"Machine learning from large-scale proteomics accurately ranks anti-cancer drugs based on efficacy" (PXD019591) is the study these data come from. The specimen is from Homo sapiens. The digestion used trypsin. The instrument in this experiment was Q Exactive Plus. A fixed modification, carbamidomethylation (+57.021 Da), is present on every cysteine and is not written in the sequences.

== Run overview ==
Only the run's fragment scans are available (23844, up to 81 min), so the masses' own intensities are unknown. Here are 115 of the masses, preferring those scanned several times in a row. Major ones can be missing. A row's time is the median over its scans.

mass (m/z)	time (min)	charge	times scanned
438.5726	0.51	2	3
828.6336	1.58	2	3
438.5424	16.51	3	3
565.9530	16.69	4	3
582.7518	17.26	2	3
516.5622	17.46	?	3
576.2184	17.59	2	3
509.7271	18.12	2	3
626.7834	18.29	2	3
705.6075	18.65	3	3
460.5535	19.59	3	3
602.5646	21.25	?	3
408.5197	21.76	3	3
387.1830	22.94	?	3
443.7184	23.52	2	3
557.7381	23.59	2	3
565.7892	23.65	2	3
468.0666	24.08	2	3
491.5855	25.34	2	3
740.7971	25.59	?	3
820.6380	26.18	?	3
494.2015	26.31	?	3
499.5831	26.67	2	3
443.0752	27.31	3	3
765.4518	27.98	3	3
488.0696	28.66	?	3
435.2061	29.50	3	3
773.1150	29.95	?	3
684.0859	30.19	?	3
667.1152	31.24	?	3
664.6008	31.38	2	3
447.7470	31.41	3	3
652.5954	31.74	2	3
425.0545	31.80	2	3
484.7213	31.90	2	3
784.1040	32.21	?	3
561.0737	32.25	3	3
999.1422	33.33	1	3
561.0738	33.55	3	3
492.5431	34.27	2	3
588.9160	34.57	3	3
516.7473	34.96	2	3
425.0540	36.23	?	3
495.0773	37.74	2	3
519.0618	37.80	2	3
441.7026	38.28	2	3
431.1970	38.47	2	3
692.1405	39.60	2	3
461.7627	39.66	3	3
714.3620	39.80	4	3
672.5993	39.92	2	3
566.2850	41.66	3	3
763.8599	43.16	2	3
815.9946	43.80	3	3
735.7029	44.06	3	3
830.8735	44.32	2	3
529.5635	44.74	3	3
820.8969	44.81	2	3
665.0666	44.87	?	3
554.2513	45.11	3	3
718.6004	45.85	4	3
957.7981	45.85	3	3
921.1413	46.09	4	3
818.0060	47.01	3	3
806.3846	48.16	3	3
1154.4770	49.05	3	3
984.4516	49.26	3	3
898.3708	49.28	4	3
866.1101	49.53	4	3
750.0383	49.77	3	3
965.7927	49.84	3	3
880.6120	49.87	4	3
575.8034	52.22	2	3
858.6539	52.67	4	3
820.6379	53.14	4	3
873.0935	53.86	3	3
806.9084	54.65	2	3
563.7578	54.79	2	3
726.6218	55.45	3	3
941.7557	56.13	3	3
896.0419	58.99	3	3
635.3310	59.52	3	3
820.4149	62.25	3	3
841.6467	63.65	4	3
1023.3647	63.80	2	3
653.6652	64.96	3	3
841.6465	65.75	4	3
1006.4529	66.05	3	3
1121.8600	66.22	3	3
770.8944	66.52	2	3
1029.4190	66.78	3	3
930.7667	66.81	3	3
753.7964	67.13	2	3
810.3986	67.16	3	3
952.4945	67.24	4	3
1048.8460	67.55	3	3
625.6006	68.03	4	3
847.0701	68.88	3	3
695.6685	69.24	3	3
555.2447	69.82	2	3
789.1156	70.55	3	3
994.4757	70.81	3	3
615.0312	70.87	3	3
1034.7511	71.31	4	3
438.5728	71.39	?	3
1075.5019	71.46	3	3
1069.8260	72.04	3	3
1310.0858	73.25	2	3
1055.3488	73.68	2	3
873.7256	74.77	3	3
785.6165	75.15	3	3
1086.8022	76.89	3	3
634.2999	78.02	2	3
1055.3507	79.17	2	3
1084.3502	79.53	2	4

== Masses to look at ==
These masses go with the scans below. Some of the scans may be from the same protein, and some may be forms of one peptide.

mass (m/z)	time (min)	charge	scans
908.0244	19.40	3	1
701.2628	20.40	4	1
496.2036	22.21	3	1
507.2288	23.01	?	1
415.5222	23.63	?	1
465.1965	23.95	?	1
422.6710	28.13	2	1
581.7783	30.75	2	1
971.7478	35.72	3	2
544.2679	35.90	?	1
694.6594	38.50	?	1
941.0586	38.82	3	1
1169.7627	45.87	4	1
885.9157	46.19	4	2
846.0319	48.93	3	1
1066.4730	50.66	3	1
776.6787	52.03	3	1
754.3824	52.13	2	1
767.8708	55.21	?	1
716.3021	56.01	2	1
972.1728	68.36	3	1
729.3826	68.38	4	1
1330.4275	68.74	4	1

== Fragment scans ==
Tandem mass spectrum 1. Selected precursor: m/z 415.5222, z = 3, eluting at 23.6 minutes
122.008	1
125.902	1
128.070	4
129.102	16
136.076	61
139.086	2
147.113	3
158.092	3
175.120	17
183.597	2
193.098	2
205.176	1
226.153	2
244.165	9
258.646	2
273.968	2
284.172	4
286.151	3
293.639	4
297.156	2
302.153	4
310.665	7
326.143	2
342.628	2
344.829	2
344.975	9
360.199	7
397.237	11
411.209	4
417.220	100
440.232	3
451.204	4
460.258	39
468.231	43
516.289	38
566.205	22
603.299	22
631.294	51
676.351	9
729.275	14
Ranked matches:
#1 S(+79.97)RGQGYVGGQR [0.99]
From: Heterogeneous nuclear ribonucleoprotein U-like protein 2 (HNRNPUL2, Q1KMD3)
Peak identities:
175.12 → y1
360.20 → y3
417.22 → y4
516.29 → y5
258.65 → y5++
566.21 → b5
729.28 → b6
158.09 → y1-NH3
286.15 → y2-NH3
411.21 → b4-H3PO4
468.23 → b5-H3PO4
631.29 → b6-H3PO4
136.08 → immonium Y

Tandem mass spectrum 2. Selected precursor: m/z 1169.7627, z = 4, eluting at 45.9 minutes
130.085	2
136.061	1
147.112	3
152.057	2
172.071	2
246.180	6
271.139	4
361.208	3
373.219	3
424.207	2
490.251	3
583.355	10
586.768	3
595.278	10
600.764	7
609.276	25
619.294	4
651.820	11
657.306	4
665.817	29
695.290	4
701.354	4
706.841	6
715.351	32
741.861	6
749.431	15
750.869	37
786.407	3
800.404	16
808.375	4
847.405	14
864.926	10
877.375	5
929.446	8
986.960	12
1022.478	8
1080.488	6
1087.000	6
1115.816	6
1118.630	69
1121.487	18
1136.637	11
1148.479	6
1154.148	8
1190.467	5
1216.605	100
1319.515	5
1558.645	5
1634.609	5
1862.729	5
Ranked matches: no peptide assigned

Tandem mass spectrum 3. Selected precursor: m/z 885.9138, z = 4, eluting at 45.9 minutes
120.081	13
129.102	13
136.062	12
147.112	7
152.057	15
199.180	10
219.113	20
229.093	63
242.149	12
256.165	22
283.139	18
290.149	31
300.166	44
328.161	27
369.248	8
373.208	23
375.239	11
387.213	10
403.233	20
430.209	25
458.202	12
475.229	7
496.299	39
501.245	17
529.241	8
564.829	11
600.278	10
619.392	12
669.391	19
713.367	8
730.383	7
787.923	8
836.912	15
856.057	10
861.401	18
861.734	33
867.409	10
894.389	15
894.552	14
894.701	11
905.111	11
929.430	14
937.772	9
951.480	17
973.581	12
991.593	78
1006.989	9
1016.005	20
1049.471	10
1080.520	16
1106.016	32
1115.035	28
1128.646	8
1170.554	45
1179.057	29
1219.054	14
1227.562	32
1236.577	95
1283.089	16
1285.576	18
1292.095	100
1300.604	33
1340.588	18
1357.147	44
Ranked matches:
#1 GGNVFAALIQDQS(+79.97)EEEEEEEKHPPKPAKPEK [0.90]
From: ATP-binding cassette sub-family F member 1 (ABCF1, Q8NE71)
Peak identities:
147.11 → y1
373.21 → y3
669.39 → y6
991.59 → y9
496.30 → y9++
1128.65 → y10
564.83 → y10++
951.48 → y16++
1016.01 → y17++
1080.52 → y18++
1285.58 → y21++
229.09 → b3
328.16 → b4
475.23 → b5
730.38 → b8
129.10 → y1-H2O
242.15 → y4-H2O++
973.58 → y9-H2O
1006.99 → y17-H2O++
1115.04 → y19-H3PO4++
1179.06 → y20-H3PO4++
1219.05 → y20-H2O++
1236.58 → y21-H3PO4++
1300.60 → y22-H3PO4++
1340.59 → y22-H2O++
1357.15 → y23-H3PO4++
458.20 → b5-NH3
529.24 → b6-NH3
600.28 → b7-NH3
713.37 → b8-NH3
300.17 → a4
219.11 → FA internal
256.17 → AAL internal
290.15 → FAA internal
369.25 → AALI internal
403.23 → FAAL internal
619.39 → PPKPAK internal
120.08 → immonium F

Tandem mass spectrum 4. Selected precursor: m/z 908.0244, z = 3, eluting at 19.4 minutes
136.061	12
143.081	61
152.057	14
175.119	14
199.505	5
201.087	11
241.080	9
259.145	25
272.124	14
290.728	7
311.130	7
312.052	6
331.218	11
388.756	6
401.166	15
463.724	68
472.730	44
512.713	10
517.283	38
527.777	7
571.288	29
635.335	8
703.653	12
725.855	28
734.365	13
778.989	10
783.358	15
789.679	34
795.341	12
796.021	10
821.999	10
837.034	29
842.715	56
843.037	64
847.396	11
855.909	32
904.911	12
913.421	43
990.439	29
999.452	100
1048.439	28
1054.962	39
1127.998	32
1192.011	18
Ranked matches:
#1 AAEEQGDDQDS(+79.97)EKS(+79.97)KPAGSDGERR [0.60]
#2 AAEEQGDDQDS(+79.97)EKSKPAGS(+79.97)DGERR [0.40]
The peaks do not settle the modification site.
From: Heterogeneous nuclear ribonucleoprotein U-like protein 2 (HNRNPUL2, Q1KMD3)
Peak identities, assuming the first:
175.12 → y1
331.22 → y2
517.28 → y4
259.15 → y4++
847.40 → y8
472.73 → y9++
143.08 → b2
272.12 → b3
401.17 → b4
463.72 → y9-H2O++
527.78 → y10-H2O++
571.29 → y11-H3PO4++
635.34 → y12-H3PO4++
783.36 → y14-H3PO4++
1048.44 → y19-H3PO4++

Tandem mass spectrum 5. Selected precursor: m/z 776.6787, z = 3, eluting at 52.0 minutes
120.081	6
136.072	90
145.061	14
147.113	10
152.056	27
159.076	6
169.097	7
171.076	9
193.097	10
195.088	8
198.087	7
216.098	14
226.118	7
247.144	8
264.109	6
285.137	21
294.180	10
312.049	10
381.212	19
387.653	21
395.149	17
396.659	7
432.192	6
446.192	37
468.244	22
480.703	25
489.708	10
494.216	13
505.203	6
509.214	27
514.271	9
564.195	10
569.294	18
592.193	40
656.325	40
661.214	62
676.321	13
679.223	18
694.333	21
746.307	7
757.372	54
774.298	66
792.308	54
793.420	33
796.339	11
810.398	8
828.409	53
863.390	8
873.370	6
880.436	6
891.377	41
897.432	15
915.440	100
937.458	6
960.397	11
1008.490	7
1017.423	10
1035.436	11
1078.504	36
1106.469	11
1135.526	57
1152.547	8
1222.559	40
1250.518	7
Ranked matches:
#1 HGS(+79.97)MVSLVSGASGYSATSTSSFK [0.99]
From: Ceramide transfer protein (CERT1, Q9Y5P4)
Peak identities:
147.11 → y1
294.18 → y2
381.21 → y3
468.24 → y4
569.29 → y5
656.33 → y6
757.37 → y7
828.41 → y8
915.44 → y9
1078.50 → y10
1135.53 → y11
1222.56 → y12
195.09 → b2
592.19 → b5
679.22 → b6
792.31 → b7
396.66 → b7++
891.38 → b8
446.19 → b8++
489.71 → b9++
1035.44 → b10
1106.47 → b11
1250.52 → b13
810.40 → y8-H2O
897.43 → y9-H2O
264.11 → b3-H3PO4
395.15 → b4-H3PO4
494.22 → b5-H3PO4
661.21 → b6-H2O
694.33 → b7-H3PO4
774.30 → b7-H2O
387.65 → b7-H2O++
873.37 → b8-H2O
880.44 → b9-H3PO4
960.40 → b9-H2O
480.70 → b9-H2O++
937.46 → b10-H3PO4
1017.42 → b10-H2O
509.21 → b10-H2O++
1008.49 → b11-H3PO4
1152.55 → b13-H3PO4
564.20 → a5
145.06 → SG internal
159.08 → AS internal
198.09 → SGA-H2O internal
216.10 → SGA internal
120.08 → immonium F

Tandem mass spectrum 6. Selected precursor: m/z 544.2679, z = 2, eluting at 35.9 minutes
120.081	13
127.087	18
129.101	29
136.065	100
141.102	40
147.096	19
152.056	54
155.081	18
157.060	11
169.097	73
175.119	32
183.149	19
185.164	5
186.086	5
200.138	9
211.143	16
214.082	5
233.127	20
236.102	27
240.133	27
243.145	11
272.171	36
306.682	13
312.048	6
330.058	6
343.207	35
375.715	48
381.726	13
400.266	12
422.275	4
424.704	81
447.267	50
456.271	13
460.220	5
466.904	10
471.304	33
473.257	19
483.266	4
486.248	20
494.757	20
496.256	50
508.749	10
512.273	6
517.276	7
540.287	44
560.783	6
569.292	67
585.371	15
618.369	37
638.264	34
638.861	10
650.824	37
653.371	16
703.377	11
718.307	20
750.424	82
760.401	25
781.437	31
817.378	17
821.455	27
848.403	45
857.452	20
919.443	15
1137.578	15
Ranked matches:
#1 APAPLGAS(+79.97)PAR [0.99]
From: Zinc finger protein ZXDC (ZXDC, Q2QGD7)
Peak identities:
175.12 → y1
343.21 → y3
638.26 → y6
848.40 → y8
424.70 → y8++
919.44 → y9
460.22 → y9++
508.75 → y10++
169.10 → b2
240.13 → b3
483.27 → y5-H3PO4
540.29 → y6-H3PO4
653.37 → y7-H3PO4
750.42 → y8-H3PO4
375.72 → y8-H3PO4++
821.46 → y9-H3PO4
141.10 → a2

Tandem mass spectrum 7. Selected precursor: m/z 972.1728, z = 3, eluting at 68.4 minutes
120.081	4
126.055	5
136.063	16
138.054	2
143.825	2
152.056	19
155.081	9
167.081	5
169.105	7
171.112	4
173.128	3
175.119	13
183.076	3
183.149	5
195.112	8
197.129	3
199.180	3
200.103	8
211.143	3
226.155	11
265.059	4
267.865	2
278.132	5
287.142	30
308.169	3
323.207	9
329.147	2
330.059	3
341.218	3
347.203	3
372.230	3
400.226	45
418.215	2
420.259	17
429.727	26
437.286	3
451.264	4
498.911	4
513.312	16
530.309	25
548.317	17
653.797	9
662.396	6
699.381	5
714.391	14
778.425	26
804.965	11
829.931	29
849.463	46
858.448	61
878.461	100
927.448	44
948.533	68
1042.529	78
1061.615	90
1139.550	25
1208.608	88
Ranked matches:
#1 (+42.01)-MILLQHAVLPPPKQPS(+79.97)PSPPMSVATR [0.98]
From: Zinc finger matrin-type protein 3 (ZMAT3, Q9HA38)
Peak identities:
175.12 → y1
347.20 → y3
858.45 → y8
429.73 → y8++
1042.53 → y10
653.80 → y12++
927.45 → y17++
287.14 → b2
400.23 → b3
513.31 → b4
778.43 → b6
849.46 → b7
948.53 → b8
1061.62 → b9
804.97 → b14++
1208.61 → y12-H3PO4
829.93 → y16-H3PO4++
878.46 → y17-H3PO4++
372.23 → a3
171.11 → AV internal
183.15 → LP-CO internal
195.11 → PP internal
211.14 → LP internal
226.16 → PK internal
265.06 → PS(+79.97) internal
308.17 → HAV internal
323.21 → PPK internal
420.26 → PPPK internal
451.26 → PPKQ internal
548.32 → PPPKQ internal

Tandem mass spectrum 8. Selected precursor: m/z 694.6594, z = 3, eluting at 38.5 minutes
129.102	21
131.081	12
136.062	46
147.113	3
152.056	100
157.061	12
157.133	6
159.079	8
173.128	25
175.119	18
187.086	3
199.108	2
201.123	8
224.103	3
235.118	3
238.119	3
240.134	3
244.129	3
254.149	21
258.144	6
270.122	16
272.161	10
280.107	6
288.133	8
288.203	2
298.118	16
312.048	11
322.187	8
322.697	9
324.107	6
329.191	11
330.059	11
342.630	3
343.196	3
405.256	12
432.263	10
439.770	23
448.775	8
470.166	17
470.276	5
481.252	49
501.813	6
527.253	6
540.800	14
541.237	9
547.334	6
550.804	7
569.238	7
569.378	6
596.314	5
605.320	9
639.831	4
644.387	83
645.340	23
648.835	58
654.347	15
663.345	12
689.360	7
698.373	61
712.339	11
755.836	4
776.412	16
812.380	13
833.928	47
Ranked matches:
#1 ASIANSDGPTAGSQT(+79.97)PPFKR [0.65]
#2 ASIANSDGPTAGS(+79.97)QTPPFKR [0.20]
#3 ASIANSDGPT(+79.97)AGSQTPPFKR [0.05]
The peaks do not settle the modification site.
From: Phosphatase and actin regulator 2 (PHACTR2, O75167)
Peak identities, assuming the first:
175.12 → y1
547.33 → y4
644.39 → y5
322.70 → y5++
712.34 → y13++
272.16 → b3
343.20 → b4
663.35 → y13-H3PO4++
254.15 → b3-H2O
131.08 → a2
470.28 → PPFK internal

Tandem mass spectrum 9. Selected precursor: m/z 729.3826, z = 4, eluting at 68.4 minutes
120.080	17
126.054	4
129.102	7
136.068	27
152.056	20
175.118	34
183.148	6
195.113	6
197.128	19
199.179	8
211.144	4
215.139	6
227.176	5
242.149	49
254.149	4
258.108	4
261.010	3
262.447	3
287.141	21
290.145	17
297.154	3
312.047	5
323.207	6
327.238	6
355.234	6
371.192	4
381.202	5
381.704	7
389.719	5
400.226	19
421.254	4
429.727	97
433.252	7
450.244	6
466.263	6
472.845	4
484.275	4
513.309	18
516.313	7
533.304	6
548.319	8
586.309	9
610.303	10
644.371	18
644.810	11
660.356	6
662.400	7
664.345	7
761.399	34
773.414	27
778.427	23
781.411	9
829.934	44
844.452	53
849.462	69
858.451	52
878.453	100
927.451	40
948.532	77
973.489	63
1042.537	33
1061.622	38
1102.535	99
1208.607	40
The same neutral mass as scan 7, in a different charge state and at about the same time. Recurring here: scan 7's b7, b8, b9, y1, y8, y8++, y10 and y17++.
Ranked matches:
#1 (+42.01)-MILLQHAVLPPPKQPS(+79.97)PSPPMSVATR [0.98]
From: Zinc finger matrin-type protein 3 (ZMAT3, Q9HA38)
Peak identities:
175.12 → y1
533.30 → y5
664.35 → y6
761.40 → y7
381.20 → y7++
858.45 → y8
429.73 → y8++
1042.54 → y10
927.45 → y17++
287.14 → b2
400.23 → b3
513.31 → b4
778.43 → b6
389.72 → b6++
849.46 → b7
948.53 → b8
1061.62 → b9
1208.61 → y12-H3PO4
781.41 → y15-H3PO4++
829.93 → y16-H3PO4++
878.45 → y17-H3PO4++
466.26 → b8-NH3++
183.15 → LP-CO internal
195.11 → PP internal
199.18 → IL-CO internal
211.14 → LP internal
227.18 → IL internal
242.15 → LQ internal
323.21 → PPK internal
355.23 → LLQ internal
421.25 → HAVL internal
450.24 → LQHA internal
548.32 → PPPKQ internal

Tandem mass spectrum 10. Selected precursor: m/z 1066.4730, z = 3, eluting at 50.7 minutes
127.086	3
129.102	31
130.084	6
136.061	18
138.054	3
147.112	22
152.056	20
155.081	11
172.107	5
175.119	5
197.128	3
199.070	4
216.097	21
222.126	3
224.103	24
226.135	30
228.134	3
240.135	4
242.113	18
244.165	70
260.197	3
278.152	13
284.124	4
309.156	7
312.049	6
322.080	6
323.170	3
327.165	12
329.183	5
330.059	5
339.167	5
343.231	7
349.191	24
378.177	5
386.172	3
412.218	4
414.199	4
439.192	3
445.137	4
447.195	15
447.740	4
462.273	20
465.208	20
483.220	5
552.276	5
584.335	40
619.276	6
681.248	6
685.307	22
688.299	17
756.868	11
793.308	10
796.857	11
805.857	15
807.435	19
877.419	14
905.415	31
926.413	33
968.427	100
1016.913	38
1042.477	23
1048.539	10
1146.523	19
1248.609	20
Ranked matches:
#1 TNLTSQSSTTNLPGSPGSPGS(+79.97)PGSPGS(+79.97)PGSVPK [0.70]
#2 TNLTSQSSTTNLPGSPGS(+79.97)PGSPGSPGS(+79.97)PGSVPK [0.15]
#3 other [0.15]
The peaks do not settle the modification site.
From: Serine/threonine-protein phosphatase 4 regulatory subunit 3A (PPP4R3A, Q6IN85)
Peak identities, assuming the first:
147.11 → y1
244.17 → y2
343.23 → y3
584.34 → y6
905.42 → y9
1146.52 → y12
216.10 → b2
329.18 → b3
1248.61 → b12
129.10 → y1-H2O
130.08 → y1-NH3
807.44 → y9-H3PO4
447.74 → y10-H3PO4++
1048.54 → y12-H3PO4
685.31 → y15-H3PO4++
805.86 → y18-H3PO4++
926.41 → y21-H3PO4++
199.07 → b2-NH3
412.22 → b4-H2O
224.10 → PGS-H2O internal
242.11 → PGS internal
322.08 → PGS(+79.97) internal
339.17 → PGSP internal
483.22 → PGSPGS internal

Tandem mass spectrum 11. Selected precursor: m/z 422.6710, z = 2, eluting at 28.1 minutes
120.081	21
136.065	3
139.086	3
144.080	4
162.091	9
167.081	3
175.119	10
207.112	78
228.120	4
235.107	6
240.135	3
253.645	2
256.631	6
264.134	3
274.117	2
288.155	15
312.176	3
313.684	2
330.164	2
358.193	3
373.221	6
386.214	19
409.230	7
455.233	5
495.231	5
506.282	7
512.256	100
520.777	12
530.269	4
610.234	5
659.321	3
Ranked matches:
#1 SFGS(+79.97)PNR [0.98]
From: Cyclin-dependent kinase 7 (CDK7, P50613)
Peak identities:
175.12 → y1
386.21 → y3
610.23 → y5
235.11 → b2
455.23 → y4-H3PO4
228.12 → y4-H3PO4++
512.26 → y5-H3PO4
256.63 → y5-H3PO4++
659.32 → y6-H3PO4
330.16 → y6-H3PO4++
274.12 → b3-H2O
207.11 → a2
264.13 → a3
120.08 → immonium F

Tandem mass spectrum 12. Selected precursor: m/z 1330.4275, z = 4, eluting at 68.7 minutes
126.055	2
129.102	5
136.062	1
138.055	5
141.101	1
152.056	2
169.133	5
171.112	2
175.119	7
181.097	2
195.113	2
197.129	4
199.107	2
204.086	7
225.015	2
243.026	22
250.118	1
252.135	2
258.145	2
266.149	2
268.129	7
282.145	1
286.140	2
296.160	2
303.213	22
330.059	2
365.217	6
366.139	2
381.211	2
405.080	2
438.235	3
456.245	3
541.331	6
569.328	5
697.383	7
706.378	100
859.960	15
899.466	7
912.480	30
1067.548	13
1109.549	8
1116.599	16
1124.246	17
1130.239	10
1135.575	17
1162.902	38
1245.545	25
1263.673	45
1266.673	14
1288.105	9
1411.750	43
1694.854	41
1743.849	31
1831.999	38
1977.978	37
Ranked matches: no reliable match

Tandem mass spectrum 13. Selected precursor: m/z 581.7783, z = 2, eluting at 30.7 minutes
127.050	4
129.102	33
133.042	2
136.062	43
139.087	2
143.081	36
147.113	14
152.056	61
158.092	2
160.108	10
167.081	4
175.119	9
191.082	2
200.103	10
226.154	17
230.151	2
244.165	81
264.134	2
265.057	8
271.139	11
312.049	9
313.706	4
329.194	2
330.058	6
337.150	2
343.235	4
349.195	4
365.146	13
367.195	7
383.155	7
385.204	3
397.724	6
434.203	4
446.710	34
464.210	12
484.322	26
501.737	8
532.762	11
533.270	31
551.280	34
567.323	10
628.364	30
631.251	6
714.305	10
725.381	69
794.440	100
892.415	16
Ranked matches:
#1 AAQPS(+79.97)PSTVPK [0.99]
From: Transcriptional regulator ERG (ERG, P11308)
Peak identities:
147.11 → y1
244.17 → y2
343.24 → y3
628.36 → y6
892.42 → y8
446.71 → y8++
143.08 → b2
271.14 → b3
129.10 → y1-H2O
226.15 → y2-H2O
349.20 → y7-H3PO4++
794.44 → y8-H3PO4
397.72 → y8-H3PO4++
501.74 → y9-H2O++
200.10 → AQ internal
265.06 → PS(+79.97) internal
385.20 → PSTV internal

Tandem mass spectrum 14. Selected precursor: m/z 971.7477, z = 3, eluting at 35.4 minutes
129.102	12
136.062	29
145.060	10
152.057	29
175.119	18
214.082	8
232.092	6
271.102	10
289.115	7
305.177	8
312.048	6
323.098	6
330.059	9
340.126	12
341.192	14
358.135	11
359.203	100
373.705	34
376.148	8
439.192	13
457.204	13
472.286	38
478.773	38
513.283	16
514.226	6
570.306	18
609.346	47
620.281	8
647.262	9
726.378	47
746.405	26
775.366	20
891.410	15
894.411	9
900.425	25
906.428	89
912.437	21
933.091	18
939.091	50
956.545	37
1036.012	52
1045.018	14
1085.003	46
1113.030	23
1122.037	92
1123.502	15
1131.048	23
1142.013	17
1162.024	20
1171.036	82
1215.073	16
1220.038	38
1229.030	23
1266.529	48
Ranked matches: not identified

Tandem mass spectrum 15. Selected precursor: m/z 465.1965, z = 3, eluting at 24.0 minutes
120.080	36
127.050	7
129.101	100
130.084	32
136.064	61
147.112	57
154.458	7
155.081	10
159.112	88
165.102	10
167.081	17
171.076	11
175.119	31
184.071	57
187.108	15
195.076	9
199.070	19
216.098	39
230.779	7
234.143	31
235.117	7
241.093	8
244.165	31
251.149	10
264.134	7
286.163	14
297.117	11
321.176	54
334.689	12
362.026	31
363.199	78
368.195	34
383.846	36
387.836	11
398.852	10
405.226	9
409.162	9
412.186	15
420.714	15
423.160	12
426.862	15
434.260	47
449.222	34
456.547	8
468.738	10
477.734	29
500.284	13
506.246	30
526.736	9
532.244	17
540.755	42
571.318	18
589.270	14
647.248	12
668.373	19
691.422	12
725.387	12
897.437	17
Ranked matches:
#1 TNS(+79.97)GGGDGPHISSK [0.99]
From: RNA-binding protein 33 (RBM33, Q96EV2)
Peak identities:
147.11 → y1
234.14 → y2
321.18 → y3
434.26 → y4
571.32 → y5
286.16 → y5++
668.37 → y6
334.69 → y6++
725.39 → y7
363.20 → y7++
420.71 → y8++
897.44 → y9
449.22 → y9++
477.73 → y10++
506.25 → y11++
216.10 → b2
129.10 → y1-H2O
130.08 → y1-NH3
540.76 → y12-H3PO4++
199.07 → b2-NH3
155.08 → GP internal
235.12 → PH internal
251.15 → HI internal
405.23 → GPHI internal

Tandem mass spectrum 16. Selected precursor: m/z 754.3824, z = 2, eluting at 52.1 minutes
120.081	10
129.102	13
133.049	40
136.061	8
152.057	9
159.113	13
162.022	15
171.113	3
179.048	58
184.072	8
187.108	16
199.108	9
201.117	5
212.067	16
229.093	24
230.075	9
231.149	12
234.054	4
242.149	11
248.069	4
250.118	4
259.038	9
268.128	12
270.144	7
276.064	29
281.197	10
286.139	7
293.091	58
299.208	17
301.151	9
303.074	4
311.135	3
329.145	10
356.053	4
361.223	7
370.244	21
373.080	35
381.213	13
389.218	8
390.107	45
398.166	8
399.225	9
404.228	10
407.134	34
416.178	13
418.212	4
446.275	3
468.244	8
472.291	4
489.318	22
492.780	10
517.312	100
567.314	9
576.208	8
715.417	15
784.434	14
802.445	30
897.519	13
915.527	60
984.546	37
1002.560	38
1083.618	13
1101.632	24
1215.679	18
Ranked matches:
#1 KGIAFPTSISVNNC [0.99]
From: Proliferation-associated protein 2G4 (PA2G4, Q9UQ80)
Peak identities:
179.05 → y1
293.09 → y2
407.13 → y3
299.21 → b3
370.24 → b4
517.31 → b5
715.42 → b7
802.45 → b8
915.53 → b9
1002.56 → b10
1101.63 → b11
1215.68 → b12
276.06 → y2-NH3
390.11 → y3-NH3
576.21 → y5-NH3
281.20 → b3-H2O
784.43 → b8-H2O
897.52 → b9-H2O
984.55 → b10-H2O
492.78 → b10-H2O++
1083.62 → b11-H2O
489.32 → a5
159.11 → SV-CO internal
171.11 → GI internal
187.11 → SV internal
199.11 → PT internal
229.09 → NN internal
242.15 → GIA internal
268.13 → PTS-H2O internal
286.14 → PTS internal
301.15 → SVN internal
389.22 → GIAF internal
399.23 → PTSI internal
120.08 → immonium F

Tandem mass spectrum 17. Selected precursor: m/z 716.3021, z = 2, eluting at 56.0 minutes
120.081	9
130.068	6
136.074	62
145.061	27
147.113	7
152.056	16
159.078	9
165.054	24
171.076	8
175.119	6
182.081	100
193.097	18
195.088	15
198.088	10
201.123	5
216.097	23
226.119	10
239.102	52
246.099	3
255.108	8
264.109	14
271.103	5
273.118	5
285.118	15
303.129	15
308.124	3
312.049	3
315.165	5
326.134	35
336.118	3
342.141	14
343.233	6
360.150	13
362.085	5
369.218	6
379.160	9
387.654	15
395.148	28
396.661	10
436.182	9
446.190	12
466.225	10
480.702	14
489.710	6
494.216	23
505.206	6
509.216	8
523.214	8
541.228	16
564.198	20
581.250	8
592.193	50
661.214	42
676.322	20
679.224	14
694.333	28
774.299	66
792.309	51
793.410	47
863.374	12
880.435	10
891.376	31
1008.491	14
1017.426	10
Compared with scan 5, this peptide measures about 896.42 Da lighter. Shared peaks include scan 5's b2, b5, b6, b7, b7++, b8, b8++ and b9++. Moved by the same mass: scan 5's y10 to 182.08 (y1 here), y11 to 239.10 (y2 here), y12 to 326.13 (y3 here).
Ranked matches:
#1 HGS(+79.97)MVSLVSGASGY [0.99]
From: Ceramide transfer protein (CERT1, Q9Y5P4)
Peak identities:
182.08 → y1
239.10 → y2
326.13 → y3
541.23 → y6
195.09 → b2
362.09 → b3
592.19 → b5
679.22 → b6
792.31 → b7
396.66 → b7++
891.38 → b8
446.19 → b8++
489.71 → b9++
308.12 → y3-H2O
379.16 → y4-H2O
436.18 → y5-H2O
523.21 → y6-H2O
264.11 → b3-H3PO4
395.15 → b4-H3PO4
494.22 → b5-H3PO4
581.25 → b6-H3PO4
661.21 → b6-H2O
694.33 → b7-H3PO4
774.30 → b7-H2O
387.65 → b7-H2O++
793.41 → b8-H3PO4
880.44 → b9-H3PO4
480.70 → b9-H2O++
1017.43 → b10-H2O
509.22 → b10-H2O++
1008.49 → b11-H3PO4
564.20 → a5
145.06 → SG internal
198.09 → SGA-H2O internal
201.12 → SL internal
216.10 → SGA internal
273.12 → GASG internal
303.13 → SGAS internal
315.17 → VSGA internal
136.07 → immonium Y

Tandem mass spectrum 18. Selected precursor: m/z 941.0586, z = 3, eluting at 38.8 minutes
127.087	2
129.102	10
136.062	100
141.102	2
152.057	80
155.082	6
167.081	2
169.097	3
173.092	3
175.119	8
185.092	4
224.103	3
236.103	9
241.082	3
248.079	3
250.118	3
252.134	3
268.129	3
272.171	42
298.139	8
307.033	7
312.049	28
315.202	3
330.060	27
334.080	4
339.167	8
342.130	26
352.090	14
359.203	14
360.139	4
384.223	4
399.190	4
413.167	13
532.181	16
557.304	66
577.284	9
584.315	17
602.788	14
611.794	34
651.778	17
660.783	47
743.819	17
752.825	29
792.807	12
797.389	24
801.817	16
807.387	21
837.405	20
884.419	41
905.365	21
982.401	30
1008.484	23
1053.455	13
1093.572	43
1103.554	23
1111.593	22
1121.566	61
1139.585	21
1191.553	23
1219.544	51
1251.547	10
Ranked matches:
#1 ATASPRPS(+79.97)SGNIPS(+79.97)SPTASGGGS(+79.97)PTSPR [0.85]
#2 other [0.15]
From: Bridging integrator 2 (BIN2, Q9UBW5)
Peak identities:
175.12 → y1
272.17 → y2
359.20 → y3
557.30 → y5
982.40 → y10
1251.55 → y13
801.82 → y16++
173.09 → b2
584.32 → b6
1219.54 → b12
797.39 → y9-H3PO4
884.42 → y10-H3PO4
577.28 → y13-H3PO4++
660.78 → y14-H2O++
752.83 → y16-H3PO4++
792.81 → y16-H2O++
155.08 → b2-H2O
1008.48 → b11-H3PO4
1121.57 → b12-H3PO4
1191.55 → a12
167.08 → SP-H2O internal
185.09 → SP internal
334.08 → PS(+79.97)S-H2O internal
352.09 → PS(+79.97)S internal

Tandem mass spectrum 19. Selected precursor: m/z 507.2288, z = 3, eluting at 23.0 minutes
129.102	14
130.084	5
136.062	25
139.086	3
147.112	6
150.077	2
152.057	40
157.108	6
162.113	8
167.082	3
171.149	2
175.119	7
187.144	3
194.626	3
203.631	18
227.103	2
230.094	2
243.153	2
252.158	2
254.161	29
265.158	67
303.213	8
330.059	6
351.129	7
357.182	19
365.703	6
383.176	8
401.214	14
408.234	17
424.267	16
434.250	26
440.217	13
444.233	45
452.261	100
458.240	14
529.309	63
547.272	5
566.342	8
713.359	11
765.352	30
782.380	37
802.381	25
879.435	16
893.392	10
Ranked matches:
#1 RPPTPCS(+79.97)DPERK [0.99]
From: HIRA-interacting protein 3 (HIRIP3, Q9BW71)
Peak identities:
147.11 → y1
303.21 → y2
529.31 → y4
265.16 → y4++
254.16 → b2
452.26 → b4
129.10 → y1-H2O
130.08 → y1-NH3
713.36 → y6-H3PO4
357.18 → y6-H3PO4++
434.25 → b4-H2O
893.39 → b8-H3PO4
424.27 → a4
227.10 → PE internal

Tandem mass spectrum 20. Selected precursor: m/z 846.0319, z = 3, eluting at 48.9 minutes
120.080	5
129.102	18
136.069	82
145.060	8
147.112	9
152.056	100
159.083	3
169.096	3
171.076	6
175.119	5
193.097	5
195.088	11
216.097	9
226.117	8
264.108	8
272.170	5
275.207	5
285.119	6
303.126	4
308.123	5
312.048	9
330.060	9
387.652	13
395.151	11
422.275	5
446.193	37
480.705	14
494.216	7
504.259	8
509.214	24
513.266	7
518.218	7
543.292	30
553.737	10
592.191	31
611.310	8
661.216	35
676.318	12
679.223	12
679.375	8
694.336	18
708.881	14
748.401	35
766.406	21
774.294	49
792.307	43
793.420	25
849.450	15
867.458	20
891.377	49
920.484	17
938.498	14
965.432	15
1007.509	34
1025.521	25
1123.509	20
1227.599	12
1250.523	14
Ranked matches:
#1 HGS(+79.97)MVSLVSGASGYSATSTSS(+79.97)FKK [0.40]
#2 HGS(+79.97)MVSLVSGASGYSATSTS(+79.97)SFKK [0.35]
#3 HGS(+79.97)MVSLVSGASGYSATST(+79.97)SSFKK [0.20]
The peaks do not settle the modification site.
From: Ceramide transfer protein (CERT1, Q9Y5P4)
Peak identities, assuming the first:
147.11 → y1
275.21 → y2
422.28 → y3
965.43 → y8
1123.51 → y10
195.09 → b2
592.19 → b5
679.22 → b6
792.31 → b7
891.38 → b8
446.19 → b8++
518.22 → b10++
553.74 → b11++
1250.52 → b13
129.10 → y1-H2O
679.38 → y6-H3PO4
766.41 → y7-H3PO4
867.46 → y8-H3PO4
938.50 → y9-H3PO4
1025.52 → y10-H3PO4
513.27 → y10-H3PO4++
264.11 → b3-H3PO4
395.15 → b4-H3PO4
494.22 → b5-H3PO4
661.22 → b6-H2O
694.34 → b7-H3PO4
774.29 → b7-H2O
387.65 → b7-H2O++
480.71 → b9-H2O++
509.21 → b10-H2O++
145.06 → SG internal
216.10 → SGA internal
303.13 → SGAS internal
308.12 → SGY internal
120.08 → immonium F

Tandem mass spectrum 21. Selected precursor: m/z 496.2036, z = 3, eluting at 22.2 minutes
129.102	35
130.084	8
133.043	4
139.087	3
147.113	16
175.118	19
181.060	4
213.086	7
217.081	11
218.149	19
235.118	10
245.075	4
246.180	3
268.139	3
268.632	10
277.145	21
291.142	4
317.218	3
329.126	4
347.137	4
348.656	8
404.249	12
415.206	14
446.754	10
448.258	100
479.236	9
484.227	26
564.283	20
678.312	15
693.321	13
Ranked matches:
#1 GSRNS(+79.97)PDECSVAK [0.95]
From: Transcriptional regulator ERG (ERG, P11308)
Peak identities:
147.11 → y1
218.15 → y2
317.22 → y3
404.25 → y4
564.28 → y5
693.32 → y6
415.21 → b4
129.10 → y1-H2O
130.08 → y1-NH3
484.23 → b5-H3PO4
291.14 → b6-H3PO4++
348.66 → b7-H3PO4++
329.13 → CSV-H2O internal
347.14 → CSV internal
133.04 → immonium C(cam)

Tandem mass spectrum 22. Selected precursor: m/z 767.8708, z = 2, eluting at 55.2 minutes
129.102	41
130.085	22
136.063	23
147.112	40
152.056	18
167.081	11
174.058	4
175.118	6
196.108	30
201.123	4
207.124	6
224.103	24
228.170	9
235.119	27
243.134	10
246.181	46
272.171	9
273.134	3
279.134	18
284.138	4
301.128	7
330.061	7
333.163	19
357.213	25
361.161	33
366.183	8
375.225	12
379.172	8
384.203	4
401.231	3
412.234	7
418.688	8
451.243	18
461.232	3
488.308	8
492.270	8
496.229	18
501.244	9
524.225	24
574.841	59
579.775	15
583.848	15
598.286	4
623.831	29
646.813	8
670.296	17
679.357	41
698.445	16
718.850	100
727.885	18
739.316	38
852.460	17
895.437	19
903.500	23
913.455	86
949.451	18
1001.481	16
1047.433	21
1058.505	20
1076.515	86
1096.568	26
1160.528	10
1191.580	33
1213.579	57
Ranked matches:
#1 (+42.01)-MDPQRS(+79.97)PLLEVK [0.99]
From: Kinesin-like protein KIFC1 (KIFC1, Q9BW19)
Peak identities:
147.11 → y1
246.18 → y2
375.23 → y3
488.31 → y4
698.45 → y6
623.83 → y10++
174.06 → b1
670.30 → b5
1047.43 → b8
524.23 → b8++
1160.53 → b9
129.10 → y1-H2O
130.09 → y1-NH3
228.17 → y2-H2O
357.21 → y3-H2O
574.84 → y10-H3PO4++
739.32 → b6-H3PO4
418.69 → b7-H3PO4++
949.45 → b8-H3PO4
1191.58 → b10-H3PO4

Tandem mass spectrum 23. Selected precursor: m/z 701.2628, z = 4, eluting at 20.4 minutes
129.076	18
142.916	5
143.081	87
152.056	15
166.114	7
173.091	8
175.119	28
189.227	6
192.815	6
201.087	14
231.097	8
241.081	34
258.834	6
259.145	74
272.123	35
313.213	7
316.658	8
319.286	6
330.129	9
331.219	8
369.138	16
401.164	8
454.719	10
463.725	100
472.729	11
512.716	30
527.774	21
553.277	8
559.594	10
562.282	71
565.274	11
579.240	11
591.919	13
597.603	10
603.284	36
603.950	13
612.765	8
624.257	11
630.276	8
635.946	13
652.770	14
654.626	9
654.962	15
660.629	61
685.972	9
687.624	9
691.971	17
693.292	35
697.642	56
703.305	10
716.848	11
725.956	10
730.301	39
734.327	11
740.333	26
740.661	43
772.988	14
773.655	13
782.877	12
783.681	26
Ranked matches:
#1 AAEEQGDDQDS(+79.97)EKS(+79.97)KPAGS(+79.97)DGERR [0.75]
#2 other [0.25]
From: Heterogeneous nuclear ribonucleoprotein U-like protein 2 (HNRNPUL2, Q1KMD3), if the peptide is right
Peak identities:
175.12 → y1
331.22 → y2
166.11 → y2++
259.15 → y4++
316.66 → y5++
512.72 → y9++
143.08 → b2
272.12 → b3
401.16 → b4
463.73 → y9-H3PO4++
527.77 → y10-H3PO4++
330.13 → AEE internal

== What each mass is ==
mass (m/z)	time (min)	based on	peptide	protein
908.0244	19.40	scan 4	AAEEQGDDQDS(+79.97)EKS(+79.97)KPAGSDGERR (site uncertain)	HNRNPUL2
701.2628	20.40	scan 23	AAEEQGDDQDS(+79.97)EKS(+79.97)KPAGS(+79.97)DGERR (uncertain)	HNRNPUL2, if the peptide is right
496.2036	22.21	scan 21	GSRNS(+79.97)PDECSVAK	ERG
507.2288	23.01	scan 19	RPPTPCS(+79.97)DPERK	HIRIP3
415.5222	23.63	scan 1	S(+79.97)RGQGYVGGQR	HNRNPUL2
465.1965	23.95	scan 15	TNS(+79.97)GGGDGPHISSK	RBM33
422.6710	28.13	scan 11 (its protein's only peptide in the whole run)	SFGS(+79.97)PNR	CDK7 (rests on one peptide)
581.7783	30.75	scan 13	AAQPS(+79.97)PSTVPK	ERG
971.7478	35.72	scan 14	not assigned	-
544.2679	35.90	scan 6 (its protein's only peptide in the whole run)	APAPLGAS(+79.97)PAR	ZXDC (rests on one peptide)
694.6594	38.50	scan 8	ASIANSDGPTAGSQT(+79.97)PPFKR (site uncertain)	PHACTR2
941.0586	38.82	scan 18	ATASPRPS(+79.97)SGNIPS(+79.97)SPTASGGGS(+79.97)PTSPR	BIN2
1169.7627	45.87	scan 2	not assigned	-
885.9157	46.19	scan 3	GGNVFAALIQDQS(+79.97)EEEEEEEKHPPKPAKPEK	ABCF1
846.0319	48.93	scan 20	HGS(+79.97)MVSLVSGASGYSATSTSS(+79.97)FKK (site uncertain)	CERT1
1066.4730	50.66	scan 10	TNLTSQSSTTNLPGSPGSPGS(+79.97)PGSPGS(+79.97)PGSVPK (site uncertain)	PPP4R3A
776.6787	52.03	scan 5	HGS(+79.97)MVSLVSGASGYSATSTSSFK	CERT1
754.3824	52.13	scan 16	KGIAFPTSISVNNC	PA2G4
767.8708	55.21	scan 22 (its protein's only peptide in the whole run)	(+42.01)-MDPQRS(+79.97)PLLEVK	KIFC1 (rests on one peptide)
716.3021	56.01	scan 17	HGS(+79.97)MVSLVSGASGY	CERT1
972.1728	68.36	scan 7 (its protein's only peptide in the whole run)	(+42.01)-MILLQHAVLPPPKQPS(+79.97)PSPPMSVATR	ZMAT3 (rests on one peptide)
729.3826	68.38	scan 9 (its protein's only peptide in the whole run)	(+42.01)-MILLQHAVLPPPKQPS(+79.97)PSPPMSVATR	ZMAT3 (rests on one peptide)
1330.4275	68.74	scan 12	not assigned	-

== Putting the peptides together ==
- Scans 1 and 4: 2 peptides of Heterogeneous nuclear ribonucleoprotein U-like protein 2 (HNRNPUL2, Q1KMD3). These scans cover residues 175-198 and 655-665 of its 747 residues. Scan 23 may belong here too.
- Scans 5, 17 and 20: 3 peptides of Ceramide transfer protein (CERT1, Q9Y5P4). These scans cover residues 130-153 of its 624 residues.
- Scans 13 and 21: 2 peptides of Transcriptional regulator ERG (ERG, P11308). These scans cover residues 77-89 and 272-282 of its 479 residues.